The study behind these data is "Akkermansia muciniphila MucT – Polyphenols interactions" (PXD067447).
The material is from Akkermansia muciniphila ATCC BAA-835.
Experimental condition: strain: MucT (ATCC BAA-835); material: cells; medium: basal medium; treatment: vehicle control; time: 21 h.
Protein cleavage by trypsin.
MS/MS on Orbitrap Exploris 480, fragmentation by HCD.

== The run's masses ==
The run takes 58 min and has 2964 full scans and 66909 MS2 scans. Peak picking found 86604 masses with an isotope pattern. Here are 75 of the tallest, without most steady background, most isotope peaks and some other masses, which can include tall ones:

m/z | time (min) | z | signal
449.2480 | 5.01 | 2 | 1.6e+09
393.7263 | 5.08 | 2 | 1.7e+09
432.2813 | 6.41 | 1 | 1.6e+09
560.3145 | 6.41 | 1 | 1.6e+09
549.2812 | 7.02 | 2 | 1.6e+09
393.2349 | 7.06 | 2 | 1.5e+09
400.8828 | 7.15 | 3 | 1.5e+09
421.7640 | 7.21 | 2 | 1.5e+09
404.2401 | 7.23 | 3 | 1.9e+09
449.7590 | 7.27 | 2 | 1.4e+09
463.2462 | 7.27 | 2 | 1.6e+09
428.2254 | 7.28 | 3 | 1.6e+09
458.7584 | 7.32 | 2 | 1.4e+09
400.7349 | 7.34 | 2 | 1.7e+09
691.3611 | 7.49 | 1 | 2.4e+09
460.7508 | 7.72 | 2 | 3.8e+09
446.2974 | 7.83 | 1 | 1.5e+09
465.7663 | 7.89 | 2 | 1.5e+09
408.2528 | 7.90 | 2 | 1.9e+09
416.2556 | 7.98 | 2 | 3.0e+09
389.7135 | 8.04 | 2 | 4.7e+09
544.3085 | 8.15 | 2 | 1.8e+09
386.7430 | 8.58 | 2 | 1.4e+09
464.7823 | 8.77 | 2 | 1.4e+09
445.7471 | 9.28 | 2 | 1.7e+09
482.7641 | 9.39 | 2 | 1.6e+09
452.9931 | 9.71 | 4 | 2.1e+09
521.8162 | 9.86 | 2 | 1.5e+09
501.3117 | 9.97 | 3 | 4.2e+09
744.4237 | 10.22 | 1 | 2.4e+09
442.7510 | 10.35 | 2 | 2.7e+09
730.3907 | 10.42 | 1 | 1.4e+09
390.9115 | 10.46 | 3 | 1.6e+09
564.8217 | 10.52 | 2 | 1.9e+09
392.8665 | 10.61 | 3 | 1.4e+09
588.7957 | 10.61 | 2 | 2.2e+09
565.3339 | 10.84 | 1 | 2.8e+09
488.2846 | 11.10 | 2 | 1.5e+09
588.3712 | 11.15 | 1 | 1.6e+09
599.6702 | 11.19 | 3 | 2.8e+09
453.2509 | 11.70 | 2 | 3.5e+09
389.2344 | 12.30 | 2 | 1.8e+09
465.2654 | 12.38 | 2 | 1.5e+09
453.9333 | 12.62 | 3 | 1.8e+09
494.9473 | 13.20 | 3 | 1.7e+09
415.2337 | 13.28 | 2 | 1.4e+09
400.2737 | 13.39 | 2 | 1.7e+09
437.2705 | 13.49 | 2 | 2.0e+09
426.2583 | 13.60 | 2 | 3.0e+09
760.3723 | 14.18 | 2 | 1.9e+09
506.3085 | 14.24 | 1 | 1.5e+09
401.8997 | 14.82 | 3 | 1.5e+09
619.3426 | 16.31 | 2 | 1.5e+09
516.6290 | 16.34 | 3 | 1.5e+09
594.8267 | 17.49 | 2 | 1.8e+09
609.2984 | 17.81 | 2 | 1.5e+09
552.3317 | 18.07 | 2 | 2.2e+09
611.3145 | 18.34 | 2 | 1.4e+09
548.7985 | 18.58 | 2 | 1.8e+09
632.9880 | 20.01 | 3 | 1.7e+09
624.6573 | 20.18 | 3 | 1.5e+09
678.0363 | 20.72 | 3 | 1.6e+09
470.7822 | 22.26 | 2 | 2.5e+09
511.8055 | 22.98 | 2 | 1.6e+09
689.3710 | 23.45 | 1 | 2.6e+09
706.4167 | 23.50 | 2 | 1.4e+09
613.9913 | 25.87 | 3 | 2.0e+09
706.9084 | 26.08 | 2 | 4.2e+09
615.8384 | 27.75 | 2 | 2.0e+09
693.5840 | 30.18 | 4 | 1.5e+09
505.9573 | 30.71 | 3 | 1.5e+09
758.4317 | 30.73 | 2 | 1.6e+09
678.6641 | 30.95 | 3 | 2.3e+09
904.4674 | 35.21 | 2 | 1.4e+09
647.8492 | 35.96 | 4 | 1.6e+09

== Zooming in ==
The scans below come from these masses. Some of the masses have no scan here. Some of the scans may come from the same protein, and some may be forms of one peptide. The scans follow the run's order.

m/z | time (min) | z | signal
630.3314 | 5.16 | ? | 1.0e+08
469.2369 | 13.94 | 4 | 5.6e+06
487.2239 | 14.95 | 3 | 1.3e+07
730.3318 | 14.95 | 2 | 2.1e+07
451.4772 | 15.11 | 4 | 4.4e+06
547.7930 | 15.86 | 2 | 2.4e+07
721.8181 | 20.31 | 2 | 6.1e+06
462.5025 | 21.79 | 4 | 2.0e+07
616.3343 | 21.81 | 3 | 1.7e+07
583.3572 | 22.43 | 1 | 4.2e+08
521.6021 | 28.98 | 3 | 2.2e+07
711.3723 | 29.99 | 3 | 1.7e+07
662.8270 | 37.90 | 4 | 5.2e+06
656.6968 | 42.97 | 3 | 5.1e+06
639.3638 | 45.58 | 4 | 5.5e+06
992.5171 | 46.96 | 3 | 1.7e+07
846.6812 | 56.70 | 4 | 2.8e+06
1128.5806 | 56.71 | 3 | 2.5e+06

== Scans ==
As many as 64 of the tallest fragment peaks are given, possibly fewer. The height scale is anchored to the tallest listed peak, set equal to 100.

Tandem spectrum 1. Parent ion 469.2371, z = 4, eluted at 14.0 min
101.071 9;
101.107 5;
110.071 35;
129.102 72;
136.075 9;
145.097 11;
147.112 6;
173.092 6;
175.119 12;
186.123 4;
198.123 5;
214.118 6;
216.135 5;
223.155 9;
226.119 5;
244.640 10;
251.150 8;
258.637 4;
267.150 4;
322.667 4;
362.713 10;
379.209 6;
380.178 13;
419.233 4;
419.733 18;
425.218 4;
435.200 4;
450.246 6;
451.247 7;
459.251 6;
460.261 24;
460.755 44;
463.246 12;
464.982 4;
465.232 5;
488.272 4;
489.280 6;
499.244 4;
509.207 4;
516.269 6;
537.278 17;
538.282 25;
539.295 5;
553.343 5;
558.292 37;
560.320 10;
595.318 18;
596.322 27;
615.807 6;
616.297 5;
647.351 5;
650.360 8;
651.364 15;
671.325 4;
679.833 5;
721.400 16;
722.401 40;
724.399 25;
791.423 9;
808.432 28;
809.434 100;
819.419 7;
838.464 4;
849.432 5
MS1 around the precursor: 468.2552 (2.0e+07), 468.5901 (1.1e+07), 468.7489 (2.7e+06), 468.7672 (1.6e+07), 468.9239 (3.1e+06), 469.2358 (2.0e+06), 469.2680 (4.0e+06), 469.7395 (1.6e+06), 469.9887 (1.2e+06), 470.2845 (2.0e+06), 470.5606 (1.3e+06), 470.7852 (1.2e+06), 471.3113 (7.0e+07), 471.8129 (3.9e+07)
Fragment annotation: y1 +K 147.112, y4 +GC(pam)G 435.200, y9 2+ 558.292, y10 2+ +D 615.807, y11 2+ +Q 679.833, y12 3+ +H 499.244, b2 +HL 251.150, b4 +AG 379.209, b5 +H 516.269, b5 2+ 258.637, b6 2+ +Q 322.667, b7 2+ +D 380.178, y1-H2O 129.102, y2-H2O 186.123, y11-NH3 2+ 671.325, a2 223.155, a5 488.272, p-NH3 4+ 464.982, imm Q 101.071, imm K 101.107, imm H 110.071, p-NH3 4+ M+1 465.232
Match: HLAGHQDPWRIQGC(pam)GK (prob. 0.40)
From: 3'-5' exonuclease (Amuc_0573, B2UPD3), if the peptide is right

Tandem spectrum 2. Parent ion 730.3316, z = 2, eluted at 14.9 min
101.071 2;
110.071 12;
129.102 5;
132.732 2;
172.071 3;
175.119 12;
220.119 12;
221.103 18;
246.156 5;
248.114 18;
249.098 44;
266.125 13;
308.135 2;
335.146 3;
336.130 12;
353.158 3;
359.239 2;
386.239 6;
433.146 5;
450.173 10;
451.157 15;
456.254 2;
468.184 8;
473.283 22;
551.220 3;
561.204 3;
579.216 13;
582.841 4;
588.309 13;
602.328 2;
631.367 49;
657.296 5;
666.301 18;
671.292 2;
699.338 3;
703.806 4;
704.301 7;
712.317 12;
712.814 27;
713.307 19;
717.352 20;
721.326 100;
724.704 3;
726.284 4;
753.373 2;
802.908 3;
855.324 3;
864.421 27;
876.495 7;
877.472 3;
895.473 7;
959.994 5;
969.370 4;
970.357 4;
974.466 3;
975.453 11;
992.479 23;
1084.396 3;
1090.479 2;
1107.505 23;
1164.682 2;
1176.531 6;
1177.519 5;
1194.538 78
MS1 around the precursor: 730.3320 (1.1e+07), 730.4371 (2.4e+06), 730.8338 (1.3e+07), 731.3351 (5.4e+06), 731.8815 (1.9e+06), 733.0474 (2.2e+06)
Fragment annotation: y1 +R 175.119, y2 +A 246.156, y3 +L 359.239, y4 +N 473.283, y5 +D 588.309, y6 +E 717.352, y7 +F 864.421, y8 +Q 992.479, y9 +D 1107.505, y10 +S 1194.538, y11 2+ +H 666.301, b2 +QH 266.125, b3 +S 353.158, b4 +D 468.184, b9 2+ 551.220, y4-NH3 456.254, y6-H2O 699.338, y8-H2O 974.466, y8-NH3 975.453, y9-NH3 1090.479, y10-H2O 1176.531, y10-NH3 1177.519, y11-H2O 2+ 657.296, b2-H2O 248.114, b2-NH3 249.098, b3-H2O 335.146, b3-NH3 336.130, b4-H2O 450.173, b4-NH3 451.157, b5-NH3 579.216, b6-NH3 726.284, b7-NH3 855.324, b8-H2O 969.370, b8-NH3 970.357, b9-NH3 1084.396, a1 101.071, p-H2O 2+ 721.326, imm H 110.071
Match: QHSDQFEDNLAR (prob. 0.99)
From: 3'-5' exonuclease (Amuc_0573, B2UPD3)

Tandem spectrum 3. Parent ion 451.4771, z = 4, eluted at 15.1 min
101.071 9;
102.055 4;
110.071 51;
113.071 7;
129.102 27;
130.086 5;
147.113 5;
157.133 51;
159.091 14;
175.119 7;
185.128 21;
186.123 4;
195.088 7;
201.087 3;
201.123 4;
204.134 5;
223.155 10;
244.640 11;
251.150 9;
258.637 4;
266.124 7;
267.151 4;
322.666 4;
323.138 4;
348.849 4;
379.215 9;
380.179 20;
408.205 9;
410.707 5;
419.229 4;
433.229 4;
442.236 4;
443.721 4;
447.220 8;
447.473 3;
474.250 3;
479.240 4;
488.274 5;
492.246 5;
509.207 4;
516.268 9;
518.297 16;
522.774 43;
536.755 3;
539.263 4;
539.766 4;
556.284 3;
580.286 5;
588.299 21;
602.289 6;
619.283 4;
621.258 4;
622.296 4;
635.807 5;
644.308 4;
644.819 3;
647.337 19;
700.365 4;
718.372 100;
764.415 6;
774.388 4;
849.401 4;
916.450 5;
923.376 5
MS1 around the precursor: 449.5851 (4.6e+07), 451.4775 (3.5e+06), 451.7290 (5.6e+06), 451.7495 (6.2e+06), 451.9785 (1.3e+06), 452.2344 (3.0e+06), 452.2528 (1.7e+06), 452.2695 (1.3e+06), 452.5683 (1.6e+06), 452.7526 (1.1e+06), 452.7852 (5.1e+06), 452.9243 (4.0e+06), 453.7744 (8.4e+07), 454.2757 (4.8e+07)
Fragment annotation: y1 +K 147.113, y2 +G 204.134, y8 2+ 474.250, y9 2+ +P 522.774, y9 3+ 348.849, y10 2+ +D 580.286, y11 2+ +Q 644.308, b2 +HL 251.150, b5 +AGH 516.268, b5 2+ 258.637, b6 2+ +Q 322.666, b7 2+ +D 380.179, y1-H2O 129.102, y1-NH3 130.086, y2-H2O 186.123, y11-NH3 2+ 635.807, b11-H2O 2+ 647.337, a2 223.155, a5 488.274, p-NH3 4+ 447.220, AGH internal 266.124, imm Q 101.071, imm H 110.071, imm W 159.091, p-NH3 4+ M+1 447.473
Match: HLAGHQDPWRIQGCGK (prob. 0.99)
From: 3'-5' exonuclease (Amuc_0573, B2UPD3)

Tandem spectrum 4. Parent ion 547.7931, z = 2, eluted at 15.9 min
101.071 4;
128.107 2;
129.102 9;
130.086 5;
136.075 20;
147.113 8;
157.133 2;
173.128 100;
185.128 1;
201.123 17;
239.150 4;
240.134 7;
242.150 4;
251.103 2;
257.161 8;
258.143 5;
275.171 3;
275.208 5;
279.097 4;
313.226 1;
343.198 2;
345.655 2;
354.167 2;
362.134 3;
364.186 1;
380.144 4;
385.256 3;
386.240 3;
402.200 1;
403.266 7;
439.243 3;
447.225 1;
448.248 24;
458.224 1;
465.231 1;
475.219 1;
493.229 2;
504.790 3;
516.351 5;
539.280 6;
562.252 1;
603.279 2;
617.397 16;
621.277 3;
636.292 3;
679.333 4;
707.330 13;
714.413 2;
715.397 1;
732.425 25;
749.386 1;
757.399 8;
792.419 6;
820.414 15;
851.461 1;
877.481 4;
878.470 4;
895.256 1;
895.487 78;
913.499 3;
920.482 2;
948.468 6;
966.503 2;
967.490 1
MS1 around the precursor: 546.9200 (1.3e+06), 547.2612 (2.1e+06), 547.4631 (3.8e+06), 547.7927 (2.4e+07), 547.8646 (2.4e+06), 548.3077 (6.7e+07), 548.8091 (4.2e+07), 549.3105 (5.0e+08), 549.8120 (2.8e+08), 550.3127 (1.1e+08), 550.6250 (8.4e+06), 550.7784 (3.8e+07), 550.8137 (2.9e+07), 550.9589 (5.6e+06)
Fragment annotation: y1 +K 147.113, y2 +Q 275.171, b5 636.292, b6 +A 707.330, b6 2+ 354.167, b7 +L 820.414, b8 +Q 948.468, y1-H2O 129.102, y1-NH3 130.086, y2-H2O 257.161, y2-NH3 258.143, b6-NH3 2+ 345.655, b7-NH3 2+ 402.200, a6 679.333, a7 792.419, a8 920.482, p-NH3 2+ 539.280, imm Q 101.071
Match: SRFMNALQK (prob. 0.90)
From: 3'-5' exonuclease (Amuc_0573, B2UPD3)

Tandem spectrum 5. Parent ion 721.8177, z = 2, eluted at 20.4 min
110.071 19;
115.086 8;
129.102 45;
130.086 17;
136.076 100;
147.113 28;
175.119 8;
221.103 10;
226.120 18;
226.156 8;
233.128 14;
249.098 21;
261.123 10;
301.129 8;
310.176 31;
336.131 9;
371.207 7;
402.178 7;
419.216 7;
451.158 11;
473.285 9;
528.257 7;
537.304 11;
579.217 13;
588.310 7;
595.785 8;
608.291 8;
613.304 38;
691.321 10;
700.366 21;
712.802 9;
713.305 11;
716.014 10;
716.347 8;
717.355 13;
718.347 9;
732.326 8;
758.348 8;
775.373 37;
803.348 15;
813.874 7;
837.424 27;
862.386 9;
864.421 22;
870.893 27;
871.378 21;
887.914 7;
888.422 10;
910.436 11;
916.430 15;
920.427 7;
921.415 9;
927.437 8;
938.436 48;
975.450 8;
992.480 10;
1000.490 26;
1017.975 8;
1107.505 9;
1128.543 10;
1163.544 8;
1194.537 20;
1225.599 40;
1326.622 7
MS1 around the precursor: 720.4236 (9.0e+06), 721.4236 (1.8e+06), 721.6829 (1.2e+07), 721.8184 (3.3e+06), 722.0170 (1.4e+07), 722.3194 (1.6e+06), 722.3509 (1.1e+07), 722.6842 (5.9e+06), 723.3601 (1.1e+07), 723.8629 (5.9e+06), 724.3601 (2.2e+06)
Against scan 2, this peptide measures about 17.03 Da lighter. Shared peaks include scan 2's y1, y4, y5, y6, y7, y8, y9 and y10. Moved by the same mass: scan 2's b2 to 249.098, b3 to 336.131, b4 to 451.158.
Fragment annotation: y1 +R 175.119, y4 +NLA 473.285, y5 +D 588.310, y6 +E 717.355, y7 +F 864.421, y8 +Q 992.480, y9 +D 1107.505, y10 +S 1194.537, b2 +(pyro)-QH 249.098, b3 +S 336.131, b4 +D 451.158, b5 +Q 579.217, y8-NH3 975.450, a2 221.103, p-NH3 2+ 713.305, imm H 110.071
Match: (pyro)-QHSDQFEDNLAR (prob. 0.99)
From: 3'-5' exonuclease (Amuc_0573, B2UPD3)
Probable second peptide in the scan: KPYTGNGGYPQYHYNIYK [z=3] - y1 147.113, b2 226.156, y2 310.176, y4 537.304, y5 700.366, b8 775.373, y6 837.424, b9 938.436, y7 1000.490, y8 1128.543, b11 1163.544, y9 1225.599

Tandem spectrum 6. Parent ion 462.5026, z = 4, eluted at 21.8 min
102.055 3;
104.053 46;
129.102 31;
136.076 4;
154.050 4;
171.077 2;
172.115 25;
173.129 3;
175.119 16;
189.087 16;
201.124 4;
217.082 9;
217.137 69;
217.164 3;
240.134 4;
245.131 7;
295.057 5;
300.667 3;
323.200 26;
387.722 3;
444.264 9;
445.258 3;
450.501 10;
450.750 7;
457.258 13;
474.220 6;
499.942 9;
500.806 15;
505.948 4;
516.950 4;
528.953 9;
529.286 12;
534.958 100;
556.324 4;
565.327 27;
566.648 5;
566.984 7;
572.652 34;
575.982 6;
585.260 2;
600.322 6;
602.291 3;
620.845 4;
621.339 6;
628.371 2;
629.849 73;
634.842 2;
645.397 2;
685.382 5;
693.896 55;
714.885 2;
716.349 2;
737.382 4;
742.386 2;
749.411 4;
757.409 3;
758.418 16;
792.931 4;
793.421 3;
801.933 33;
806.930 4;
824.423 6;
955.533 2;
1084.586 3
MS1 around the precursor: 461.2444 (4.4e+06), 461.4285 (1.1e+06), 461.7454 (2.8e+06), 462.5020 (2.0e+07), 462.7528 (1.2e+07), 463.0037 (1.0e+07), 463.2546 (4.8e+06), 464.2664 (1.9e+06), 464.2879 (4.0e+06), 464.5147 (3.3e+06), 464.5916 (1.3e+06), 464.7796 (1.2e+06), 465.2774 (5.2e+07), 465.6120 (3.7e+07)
Fragment annotation: y1 +R 175.119, y4 +WRK 645.397, y4 2+ 323.200, y5 2+ +E 387.722, y6 2+ +L 444.264, y7 2+ +L 500.806, y8 2+ +E 565.327, y9 2+ +E 629.849, y10 2+ +K 693.896, y11 2+ +E 758.418, y11 3+ 505.948, y12 2+ +S 801.933, y12 3+ 534.958, y13 3+ +I 572.652, b2 +MI 245.131, y4-NH3 628.371, y5-NH3 757.409, y8-H2O 2+ 556.324, y9-H2O 2+ 620.845, y9-NH3 2+ 621.339, y10-NH3 2+ 685.382, y11-H2O 2+ 749.411, y12-H2O 2+ 792.931, y12-NH3 2+ 793.421, a2 217.137, IS-CO internal 173.129, SE-CO internal 189.087, IS internal 201.124, SE internal 217.082, SEKE internal 474.220, EWRK internal 600.322, imm E 102.055, imm M 104.053
Match: MISEKEELLEWRKR (prob. 0.99)
From: 3'-5' exonuclease (Amuc_0573, B2UPD3)

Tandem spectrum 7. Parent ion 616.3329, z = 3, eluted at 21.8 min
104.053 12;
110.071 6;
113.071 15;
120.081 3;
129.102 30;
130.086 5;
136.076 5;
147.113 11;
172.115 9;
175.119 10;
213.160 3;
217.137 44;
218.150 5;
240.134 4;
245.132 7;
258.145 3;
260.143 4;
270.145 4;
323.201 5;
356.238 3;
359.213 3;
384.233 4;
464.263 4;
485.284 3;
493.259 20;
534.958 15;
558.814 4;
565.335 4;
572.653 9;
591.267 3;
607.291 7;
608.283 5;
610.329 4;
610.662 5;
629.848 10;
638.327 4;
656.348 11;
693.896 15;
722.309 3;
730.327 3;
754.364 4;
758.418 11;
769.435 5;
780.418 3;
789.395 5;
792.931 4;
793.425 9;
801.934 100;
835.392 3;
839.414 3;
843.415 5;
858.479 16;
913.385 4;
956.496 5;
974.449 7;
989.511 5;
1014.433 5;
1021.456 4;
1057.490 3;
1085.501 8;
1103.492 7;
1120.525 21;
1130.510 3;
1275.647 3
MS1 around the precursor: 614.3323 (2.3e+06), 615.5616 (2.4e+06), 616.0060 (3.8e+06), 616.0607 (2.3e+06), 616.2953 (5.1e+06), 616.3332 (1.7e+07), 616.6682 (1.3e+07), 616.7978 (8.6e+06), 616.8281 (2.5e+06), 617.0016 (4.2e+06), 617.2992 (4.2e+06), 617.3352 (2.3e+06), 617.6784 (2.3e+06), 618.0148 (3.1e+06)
Same neutral mass as scan 6, at another charge and at about the same time. The peaks in common include that scan's y1, y4 2+, y9 2+, y10 2+, y11 2+, y12 2+, y12 3+ and y13 3+.
Fragment annotation: y1 +R 175.119, y4 2+ +WRK 323.201, y9 2+ 629.848, y10 2+ +K 693.896, y11 2+ +E 758.418, y12 2+ +S 801.934, y12 3+ 534.958, y13 2+ +I 858.479, y13 3+ 572.653, b2 +MI 245.132, y12-H2O 2+ 792.931, y12-NH3 2+ 793.425, a2 217.137, p-H2O 3+ 610.329, p-NH3 3+ 610.662, EK-H2O internal 240.134, EK internal 258.145, imm M 104.053
Match: MISEKEELLEWRKR (prob. 0.99)
From: 3'-5' exonuclease (Amuc_0573, B2UPD3)
Probable second peptide in the scan: MKVLVTGGAGYIGSHTVR [z=3] - b2 260.143, b3 359.213, y6 656.348, y7 769.435, y9 989.511, y13 1275.647

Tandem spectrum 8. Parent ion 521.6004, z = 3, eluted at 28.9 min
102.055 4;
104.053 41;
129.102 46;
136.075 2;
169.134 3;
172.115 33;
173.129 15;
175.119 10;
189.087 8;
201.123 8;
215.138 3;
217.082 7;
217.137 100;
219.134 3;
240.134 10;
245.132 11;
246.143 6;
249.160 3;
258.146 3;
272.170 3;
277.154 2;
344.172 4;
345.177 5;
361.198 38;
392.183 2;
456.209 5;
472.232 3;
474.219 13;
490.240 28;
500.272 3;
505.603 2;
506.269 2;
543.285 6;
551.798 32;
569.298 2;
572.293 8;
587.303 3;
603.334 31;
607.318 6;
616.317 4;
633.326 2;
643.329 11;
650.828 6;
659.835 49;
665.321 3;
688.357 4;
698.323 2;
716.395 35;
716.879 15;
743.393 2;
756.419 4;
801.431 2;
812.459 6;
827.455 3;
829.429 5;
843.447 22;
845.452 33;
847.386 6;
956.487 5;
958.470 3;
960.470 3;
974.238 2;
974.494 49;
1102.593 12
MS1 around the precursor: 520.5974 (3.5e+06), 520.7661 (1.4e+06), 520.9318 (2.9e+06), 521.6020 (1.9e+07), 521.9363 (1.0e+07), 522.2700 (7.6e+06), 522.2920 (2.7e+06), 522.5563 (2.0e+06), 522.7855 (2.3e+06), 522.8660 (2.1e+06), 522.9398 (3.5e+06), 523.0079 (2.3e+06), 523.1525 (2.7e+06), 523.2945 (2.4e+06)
Against scan 7, the neutral mass is about 284.20 Da lighter. Shared peaks include that scan's b2 and y1. Moved by the same mass, divided by the ion's charge: that scan's y10 2+ to 551.798 (y8 2+ here), y11 2+ to 616.317 (y9 2+ here), y12 2+ to 659.835 (y10 2+ here).
Fragment annotation: y1 +R 175.119, y2 +W 361.198, y3 +E 490.240, y6 +ELL 845.452, y7 +E 974.494, y8 +K 1102.593, y8 2+ 551.798, y9 2+ +E 616.317, y10 2+ +S 659.835, b2 +MI 245.132, b7 847.386, b8 +L 960.470, y2-NH3 344.172, y3-H2O 472.232, y7-H2O 956.487, y8-NH3 2+ 543.285, y9-H2O 2+ 607.318, y10-H2O 2+ 650.828, a2 217.137, IS-CO internal 173.129, SE-CO internal 189.087, IS internal 201.123, SE internal 217.082, EK-H2O internal 240.134, EK internal 258.146, SEK internal 345.177, SEKE internal 474.219, KEEL internal 500.272, imm E 102.055, imm M 104.053
Match: MISEKEELLEWR (prob. 0.99)
From: 3'-5' exonuclease (Amuc_0573, B2UPD3)

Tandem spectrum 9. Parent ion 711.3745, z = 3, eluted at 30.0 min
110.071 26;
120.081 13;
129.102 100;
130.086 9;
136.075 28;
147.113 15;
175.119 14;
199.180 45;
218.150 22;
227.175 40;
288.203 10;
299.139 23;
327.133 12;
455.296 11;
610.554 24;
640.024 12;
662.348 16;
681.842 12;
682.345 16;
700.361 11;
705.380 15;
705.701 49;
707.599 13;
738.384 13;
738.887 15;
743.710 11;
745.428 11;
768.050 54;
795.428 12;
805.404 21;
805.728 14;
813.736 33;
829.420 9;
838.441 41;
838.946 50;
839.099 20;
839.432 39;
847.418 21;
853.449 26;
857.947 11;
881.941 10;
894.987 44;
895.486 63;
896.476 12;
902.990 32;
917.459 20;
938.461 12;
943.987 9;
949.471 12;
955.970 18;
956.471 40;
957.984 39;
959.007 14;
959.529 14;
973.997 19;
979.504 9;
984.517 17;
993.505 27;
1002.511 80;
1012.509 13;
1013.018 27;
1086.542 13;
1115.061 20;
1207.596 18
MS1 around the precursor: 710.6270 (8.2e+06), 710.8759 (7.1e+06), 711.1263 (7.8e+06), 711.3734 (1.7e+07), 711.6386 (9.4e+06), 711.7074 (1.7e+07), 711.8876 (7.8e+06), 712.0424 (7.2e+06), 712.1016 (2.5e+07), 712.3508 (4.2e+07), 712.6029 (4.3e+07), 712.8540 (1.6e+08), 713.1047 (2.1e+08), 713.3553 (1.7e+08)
Fragment annotation: y1 +K 147.113, y2 +A 218.150, y14 2+ 881.941, y15 2+ +A 917.459, y16 2+ +L 973.997, y17 2+ +G 1002.511, b14 2+ 857.947, b16 2+ +AE 957.984, b17 2+ +A 993.505, y1-H2O 129.102, y1-NH3 130.086, b16-NH3 2+ 949.471, p-H2O 3+ 705.380, p-NH3 3+ 705.701
Match: KGLAALREMWTWRDAEAK (prob. 0.90)
From: 3'-5' exonuclease (Amuc_0573, B2UPD3)

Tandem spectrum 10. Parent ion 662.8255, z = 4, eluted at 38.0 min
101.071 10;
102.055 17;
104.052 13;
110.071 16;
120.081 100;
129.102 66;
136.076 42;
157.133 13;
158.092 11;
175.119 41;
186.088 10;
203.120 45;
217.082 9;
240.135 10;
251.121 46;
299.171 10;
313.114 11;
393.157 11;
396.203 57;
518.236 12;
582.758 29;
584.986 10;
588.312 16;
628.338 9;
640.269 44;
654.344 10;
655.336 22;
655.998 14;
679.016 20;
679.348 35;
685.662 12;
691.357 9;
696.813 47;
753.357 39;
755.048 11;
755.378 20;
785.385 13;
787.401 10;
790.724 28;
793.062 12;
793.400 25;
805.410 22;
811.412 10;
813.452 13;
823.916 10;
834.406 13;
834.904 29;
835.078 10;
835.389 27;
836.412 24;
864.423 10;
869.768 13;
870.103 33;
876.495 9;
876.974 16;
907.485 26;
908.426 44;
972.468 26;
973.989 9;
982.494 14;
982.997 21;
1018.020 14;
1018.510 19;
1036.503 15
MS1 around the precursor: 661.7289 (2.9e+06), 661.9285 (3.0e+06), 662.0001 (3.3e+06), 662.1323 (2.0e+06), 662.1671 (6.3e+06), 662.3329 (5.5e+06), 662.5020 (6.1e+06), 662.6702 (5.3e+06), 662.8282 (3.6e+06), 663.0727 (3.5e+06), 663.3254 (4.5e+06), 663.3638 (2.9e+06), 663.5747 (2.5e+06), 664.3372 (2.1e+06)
Fragment annotation: y1 +R 175.119, y5 628.338, y6 2+ +Y 396.203, y8 2+ +ED 518.236, y9 2+ +E 582.758, y10 2+ +D 640.269, y11 2+ +L 696.813, y12 2+ +L 753.357, y13 2+ +Y 834.904, y14 2+ +F 908.426, y15 2+ +K 972.468, y16 2+ +Q 1036.503, y19 3+ +NAL 790.724, y20 3+ +M 834.406, b3 +FMN 393.157, y1-NH3 158.092, a2 251.121, NA internal 186.088, NAL internal 299.171, imm Q 101.071, imm E 102.055, imm M 104.052, imm F 120.081, imm Y 136.076
Match: FMNALQKFYLLDEEDYPCRPR (prob. 0.99)
From: 3'-5' exonuclease (Amuc_0573, B2UPD3)

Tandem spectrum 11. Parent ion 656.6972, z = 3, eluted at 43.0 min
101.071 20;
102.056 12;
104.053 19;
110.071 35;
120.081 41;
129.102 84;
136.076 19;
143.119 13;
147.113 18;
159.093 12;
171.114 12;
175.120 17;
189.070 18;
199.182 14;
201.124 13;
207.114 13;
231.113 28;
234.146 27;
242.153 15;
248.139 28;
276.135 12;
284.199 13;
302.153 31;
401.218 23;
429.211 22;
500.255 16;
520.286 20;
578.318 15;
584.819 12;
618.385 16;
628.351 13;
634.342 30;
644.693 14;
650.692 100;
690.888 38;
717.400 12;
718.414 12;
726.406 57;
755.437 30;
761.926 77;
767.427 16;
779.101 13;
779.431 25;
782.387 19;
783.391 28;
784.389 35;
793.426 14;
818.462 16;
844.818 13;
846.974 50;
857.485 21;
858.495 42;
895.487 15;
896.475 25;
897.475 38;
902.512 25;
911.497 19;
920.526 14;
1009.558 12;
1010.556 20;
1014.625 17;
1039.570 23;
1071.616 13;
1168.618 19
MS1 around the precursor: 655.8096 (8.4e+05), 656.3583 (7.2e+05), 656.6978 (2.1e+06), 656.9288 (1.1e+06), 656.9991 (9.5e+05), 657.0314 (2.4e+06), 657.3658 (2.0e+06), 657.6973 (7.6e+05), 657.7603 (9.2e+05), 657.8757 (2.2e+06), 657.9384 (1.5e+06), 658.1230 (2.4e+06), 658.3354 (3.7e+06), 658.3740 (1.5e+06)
Fragment annotation: y1 +K 147.113, y2 +S 234.146, y6 618.385, y7 +H 755.437, y8 +F 902.512, y9 +H 1039.570, y9 2+ 520.286, y10 +E 1168.618, y10 2+ 584.819, y11 2+ +V 634.342, y12 2+ +L 690.888, y13 2+ +A 726.406, y14 2+ +A 761.926, y15 2+ +L 818.462, y16 2+ +G 846.974, y17 2+ +F 920.526, b2 +QF 276.135, b17 2+ 911.497, y1-H2O 129.102, y13-H2O 2+ 717.400, b4-NH3 429.211, b5-NH3 500.255, a1 101.071, a2 248.139, p-H2O 3+ 650.692, GL-CO internal 143.119, GL internal 171.114, LS internal 201.124, GLA internal 242.153, ALV internal 284.199, imm E 102.056, imm H 110.071, imm F 120.081
Match: QFGLAALVEHFHGITLSK (prob. 0.99)
From: 3'-5' exonuclease (Amuc_0573, B2UPD3)

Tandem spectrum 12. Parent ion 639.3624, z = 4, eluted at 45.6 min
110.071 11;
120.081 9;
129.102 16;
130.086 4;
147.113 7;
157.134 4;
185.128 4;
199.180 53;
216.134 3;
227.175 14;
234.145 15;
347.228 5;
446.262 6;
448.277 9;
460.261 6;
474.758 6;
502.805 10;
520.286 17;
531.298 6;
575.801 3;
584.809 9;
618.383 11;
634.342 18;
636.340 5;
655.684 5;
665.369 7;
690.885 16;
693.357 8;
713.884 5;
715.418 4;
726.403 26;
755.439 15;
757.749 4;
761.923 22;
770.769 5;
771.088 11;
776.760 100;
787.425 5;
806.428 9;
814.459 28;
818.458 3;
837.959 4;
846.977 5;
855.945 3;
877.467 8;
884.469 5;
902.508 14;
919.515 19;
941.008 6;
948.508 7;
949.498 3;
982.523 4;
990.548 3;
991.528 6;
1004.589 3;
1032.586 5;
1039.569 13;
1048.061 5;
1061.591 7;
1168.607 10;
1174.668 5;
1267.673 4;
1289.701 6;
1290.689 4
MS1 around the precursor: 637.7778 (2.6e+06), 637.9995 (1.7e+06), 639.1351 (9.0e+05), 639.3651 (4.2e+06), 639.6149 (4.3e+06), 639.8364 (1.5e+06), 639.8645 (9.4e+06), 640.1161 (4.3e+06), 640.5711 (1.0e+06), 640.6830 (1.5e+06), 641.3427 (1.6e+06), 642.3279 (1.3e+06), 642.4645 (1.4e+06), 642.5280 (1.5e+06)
Against scan 11, this peptide measures about 586.35 Da heavier. The peaks in common include that scan's y10, y10 2+, y11 2+, y12 2+, y13 2+, y14 2+, y15 2+ and y16 2+.
Fragment annotation: y1 +K 147.113, y2 +S 234.145, y3 +L 347.228, y4 +T 448.277, y6 +GI 618.383, y7 +H 755.439, y8 +F 902.508, y9 +H 1039.569, y9 2+ 520.286, y10 +E 1168.607, y10 2+ 584.809, y11 +V 1267.673, y11 2+ 634.342, y12 2+ +L 690.885, y13 2+ +A 726.403, y14 2+ +A 761.923, y15 2+ +L 818.458, y16 2+ +G 846.977, y20 3+ 757.749, y21 3+ +G 776.760, y22 3+ +L 814.459, b2 +LL 227.175, b6 715.418, b8 +FG 919.515, b8 2+ 460.261, b11 +LAA 1174.668, b18 3+ 665.369, y1-H2O 129.102, y1-NH3 130.086, y2-H2O 216.134, y10-H2O 2+ 575.801, a2 199.180, LA-CO internal 157.134, LA internal 185.128, imm H 110.071, imm F 120.081
Match: LLGFRQFGLAALVEHFHGITLSK (prob. 0.99)
From: 3'-5' exonuclease (Amuc_0573, B2UPD3)

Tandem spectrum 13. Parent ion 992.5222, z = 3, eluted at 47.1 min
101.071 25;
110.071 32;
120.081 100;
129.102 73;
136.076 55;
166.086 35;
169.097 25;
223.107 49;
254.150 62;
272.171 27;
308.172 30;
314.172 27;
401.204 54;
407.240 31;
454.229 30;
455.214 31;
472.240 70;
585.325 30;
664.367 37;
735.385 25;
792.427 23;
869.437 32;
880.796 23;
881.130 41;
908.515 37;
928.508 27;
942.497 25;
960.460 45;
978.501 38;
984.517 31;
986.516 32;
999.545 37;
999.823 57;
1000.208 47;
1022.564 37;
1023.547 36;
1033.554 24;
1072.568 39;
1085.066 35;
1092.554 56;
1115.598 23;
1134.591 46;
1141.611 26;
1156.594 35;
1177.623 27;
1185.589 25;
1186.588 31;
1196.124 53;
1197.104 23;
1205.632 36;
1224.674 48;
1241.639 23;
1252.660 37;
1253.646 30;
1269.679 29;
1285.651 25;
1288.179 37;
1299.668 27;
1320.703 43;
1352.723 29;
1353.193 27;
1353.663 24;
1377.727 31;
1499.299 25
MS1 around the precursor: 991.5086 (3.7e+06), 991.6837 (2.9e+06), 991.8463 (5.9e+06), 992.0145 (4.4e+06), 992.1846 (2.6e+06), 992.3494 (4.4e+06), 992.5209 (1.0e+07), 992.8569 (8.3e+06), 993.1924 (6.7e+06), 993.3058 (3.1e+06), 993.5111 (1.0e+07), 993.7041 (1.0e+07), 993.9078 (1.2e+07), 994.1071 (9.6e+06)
Fragment annotation: y1 +F 166.086, y2 +G 223.107, y6 664.367, y7 +Q 792.427, y8 +W 978.501, y9 +N 1092.554, y10 +L 1205.632, y21 2+ 1196.124, y22 2+ +I 1252.660, y23 2+ +A 1288.179, b4 401.204, b5 +A 472.240, b6 +I 585.325, b11 1185.589, b14 2+ +KGV 735.385, b18 2+ 942.497, b21 2+ +NWQ 1156.594, b3-H2O 254.150, b5-H2O 454.229, b13-NH3 1353.663, p-H2O 3+ 986.516, LEA internal 314.172, imm Q 101.071, imm F 120.081, b11 M+1 1186.588
Match: ASLEAIAEDREKGVSTLLNWQKEALGF (prob. 0.99)
From: 3'-5' exonuclease (Amuc_0573, B2UPD3)

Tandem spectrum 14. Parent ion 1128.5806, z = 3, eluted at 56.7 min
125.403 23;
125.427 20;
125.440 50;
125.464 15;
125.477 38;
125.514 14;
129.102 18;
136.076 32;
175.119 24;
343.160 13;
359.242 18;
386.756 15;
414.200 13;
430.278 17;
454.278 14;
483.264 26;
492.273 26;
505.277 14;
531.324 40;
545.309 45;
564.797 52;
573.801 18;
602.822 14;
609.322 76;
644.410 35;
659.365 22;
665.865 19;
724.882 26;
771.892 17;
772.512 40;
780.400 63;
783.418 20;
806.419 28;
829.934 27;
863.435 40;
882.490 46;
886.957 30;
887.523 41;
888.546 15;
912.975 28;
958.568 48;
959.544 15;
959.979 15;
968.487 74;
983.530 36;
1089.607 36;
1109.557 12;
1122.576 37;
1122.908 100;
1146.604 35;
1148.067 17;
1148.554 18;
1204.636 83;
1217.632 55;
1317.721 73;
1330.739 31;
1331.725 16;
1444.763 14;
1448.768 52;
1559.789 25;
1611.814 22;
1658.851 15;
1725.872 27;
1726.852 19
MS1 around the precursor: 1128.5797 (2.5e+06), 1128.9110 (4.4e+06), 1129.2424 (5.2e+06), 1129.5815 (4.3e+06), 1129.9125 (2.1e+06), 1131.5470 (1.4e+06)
Fragment annotation: y1 +R 175.119, y3 +AL 359.242, y4 +A 430.278, y5 +T 531.324, y6 +L 644.410, y7 +K 772.512, y7 2+ 386.756, y8 +D 887.523, y9 +A 958.568, y10 +M 1089.607, y10 2+ 545.309, y11 +D 1204.636, y11 2+ 602.822, y12 +L 1317.721, y12 2+ 659.365, y13 +M 1448.768, y13 2+ 724.882, y14 +Y 1611.814, y14 2+ 806.419, y15 +N 1725.872, y15 2+ 863.435, y16 2+ +V 912.975, b4 454.278, b7 +PTM 783.418, b8 +V 882.490, b9 +T 983.530, b9 2+ 492.273, b10 +Y 1146.604, b10 2+ 573.801, b11 +A 1217.632, b11 2+ 609.322, b12 2+ +L 665.865, b13 +N 1444.763, b14 +D 1559.789, b14 2+ 780.400, b15 +V 1658.851, b15 2+ 829.934, b16 2+ +N 886.957, b17 2+ +Y 968.487, b20 2+ +MLD 1148.067, b9-H2O 2+ 483.264, b10-H2O 2+ 564.797, b14-NH3 2+ 771.892, b17-NH3 2+ 959.979, p-H2O 3+ 1122.576, p-NH3 3+ 1122.908, LND internal 343.160, ALND internal 414.200, imm Y 136.076
Match: RPLSPTMVTYALNDVNYMLDMADKLTAALR (prob. 0.99)
From: 3'-5' exonuclease (Amuc_0573, B2UPD3)

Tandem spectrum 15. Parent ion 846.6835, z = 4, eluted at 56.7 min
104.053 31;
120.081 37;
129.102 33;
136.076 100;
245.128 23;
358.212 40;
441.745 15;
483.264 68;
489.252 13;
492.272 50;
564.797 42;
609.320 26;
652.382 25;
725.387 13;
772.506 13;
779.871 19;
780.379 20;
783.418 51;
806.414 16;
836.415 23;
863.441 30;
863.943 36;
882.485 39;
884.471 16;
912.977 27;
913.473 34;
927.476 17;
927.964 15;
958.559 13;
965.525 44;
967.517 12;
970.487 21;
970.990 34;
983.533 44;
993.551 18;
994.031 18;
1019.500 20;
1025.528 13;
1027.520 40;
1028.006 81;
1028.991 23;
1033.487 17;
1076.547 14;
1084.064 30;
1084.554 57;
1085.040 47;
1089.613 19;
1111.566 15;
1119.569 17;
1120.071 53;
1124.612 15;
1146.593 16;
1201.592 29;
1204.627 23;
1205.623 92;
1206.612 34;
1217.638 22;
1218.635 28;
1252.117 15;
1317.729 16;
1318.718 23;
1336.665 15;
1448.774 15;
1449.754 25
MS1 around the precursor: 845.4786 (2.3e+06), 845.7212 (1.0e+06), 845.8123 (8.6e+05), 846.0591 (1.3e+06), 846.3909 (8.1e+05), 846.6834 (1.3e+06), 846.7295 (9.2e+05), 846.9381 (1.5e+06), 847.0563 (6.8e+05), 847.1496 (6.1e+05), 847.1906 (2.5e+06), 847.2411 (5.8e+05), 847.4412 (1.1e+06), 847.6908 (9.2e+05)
The same neutral mass as scan 14, at another charge and at about the same time. Shared peaks include that scan's y9, y10, y11, y12, y13, y14 2+, y15 2+ and y16 2+.
Fragment annotation: y7 772.506, y9 +AD 958.559, y10 +M 1089.613, y11 +D 1204.627, y12 +L 1317.729, y13 +M 1448.774, y14 2+ +Y 806.414, y15 2+ +N 863.441, y16 2+ +V 912.977, y17 2+ +D 970.487, y18 2+ +N 1027.520, y19 2+ +L 1084.064, y20 2+ +A 1119.569, y29 3+ 1076.547, b6 652.382, b7 +M 783.418, b8 +V 882.485, b8 2+ 441.745, b9 +T 983.533, b9 2+ 492.272, b10 +Y 1146.593, b11 +A 1217.638, b11 2+ 609.320, b9-H2O 965.525, b9-H2O 2+ 483.264, b10-H2O 2+ 564.797, imm M 104.053, imm Y 136.076, y15 2+ M+1 863.943, y16 2+ M+1 913.473, y17 2+ M+1 970.990, b11 M+1 1218.635
Match: RPLSPTMVTYALNDVNYMLDMADKLTAALR (prob. 0.99)
From: 3'-5' exonuclease (Amuc_0573, B2UPD3)

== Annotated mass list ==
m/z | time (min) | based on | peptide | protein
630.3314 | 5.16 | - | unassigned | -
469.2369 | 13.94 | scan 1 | HLAGHQDPWRIQGC(pam)GK (only a guess) | 3'-5' exonuclease (B2UPD3), if the peptide is right
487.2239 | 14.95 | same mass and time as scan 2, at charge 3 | QHSDQFEDNLAR | 3'-5' exonuclease (B2UPD3)
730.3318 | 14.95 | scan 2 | QHSDQFEDNLAR | 3'-5' exonuclease (B2UPD3)
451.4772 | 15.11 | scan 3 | HLAGHQDPWRIQGCGK | 3'-5' exonuclease (B2UPD3)
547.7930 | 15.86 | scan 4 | SRFMNALQK | 3'-5' exonuclease (B2UPD3)
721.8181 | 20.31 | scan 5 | (pyro)-QHSDQFEDNLAR | 3'-5' exonuclease (B2UPD3)
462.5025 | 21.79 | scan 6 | MISEKEELLEWRKR | 3'-5' exonuclease (B2UPD3)
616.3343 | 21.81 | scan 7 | MISEKEELLEWRKR | 3'-5' exonuclease (B2UPD3)
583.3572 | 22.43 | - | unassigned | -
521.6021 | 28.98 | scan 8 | MISEKEELLEWR | 3'-5' exonuclease (B2UPD3)
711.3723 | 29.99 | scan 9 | KGLAALREMWTWRDAEAK | 3'-5' exonuclease (B2UPD3)
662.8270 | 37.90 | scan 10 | FMNALQKFYLLDEEDYPCRPR | 3'-5' exonuclease (B2UPD3)
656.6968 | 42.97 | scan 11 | QFGLAALVEHFHGITLSK | 3'-5' exonuclease (B2UPD3)
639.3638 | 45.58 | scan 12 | LLGFRQFGLAALVEHFHGITLSK | 3'-5' exonuclease (B2UPD3)
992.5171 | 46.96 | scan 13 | ASLEAIAEDREKGVSTLLNWQKEALGF | 3'-5' exonuclease (B2UPD3)
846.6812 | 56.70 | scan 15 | RPLSPTMVTYALNDVNYMLDMADKLTAALR | 3'-5' exonuclease (B2UPD3)
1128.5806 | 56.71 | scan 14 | RPLSPTMVTYALNDVNYMLDMADKLTAALR | 3'-5' exonuclease (B2UPD3)

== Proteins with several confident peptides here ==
- Scans 2, 3, 4, 5, 6, 7, 8, 9, 10, 11, 12, 13, 14 and 15: 11 peptides of 3'-5' exonuclease (Amuc_0573, B2UPD3). These scans cover residues 1-14, 105-127, 137-166, 189-204, 208-225, 265-287, 292-303 and 326-352 of its 352 residues. Scan 1 may belong here too.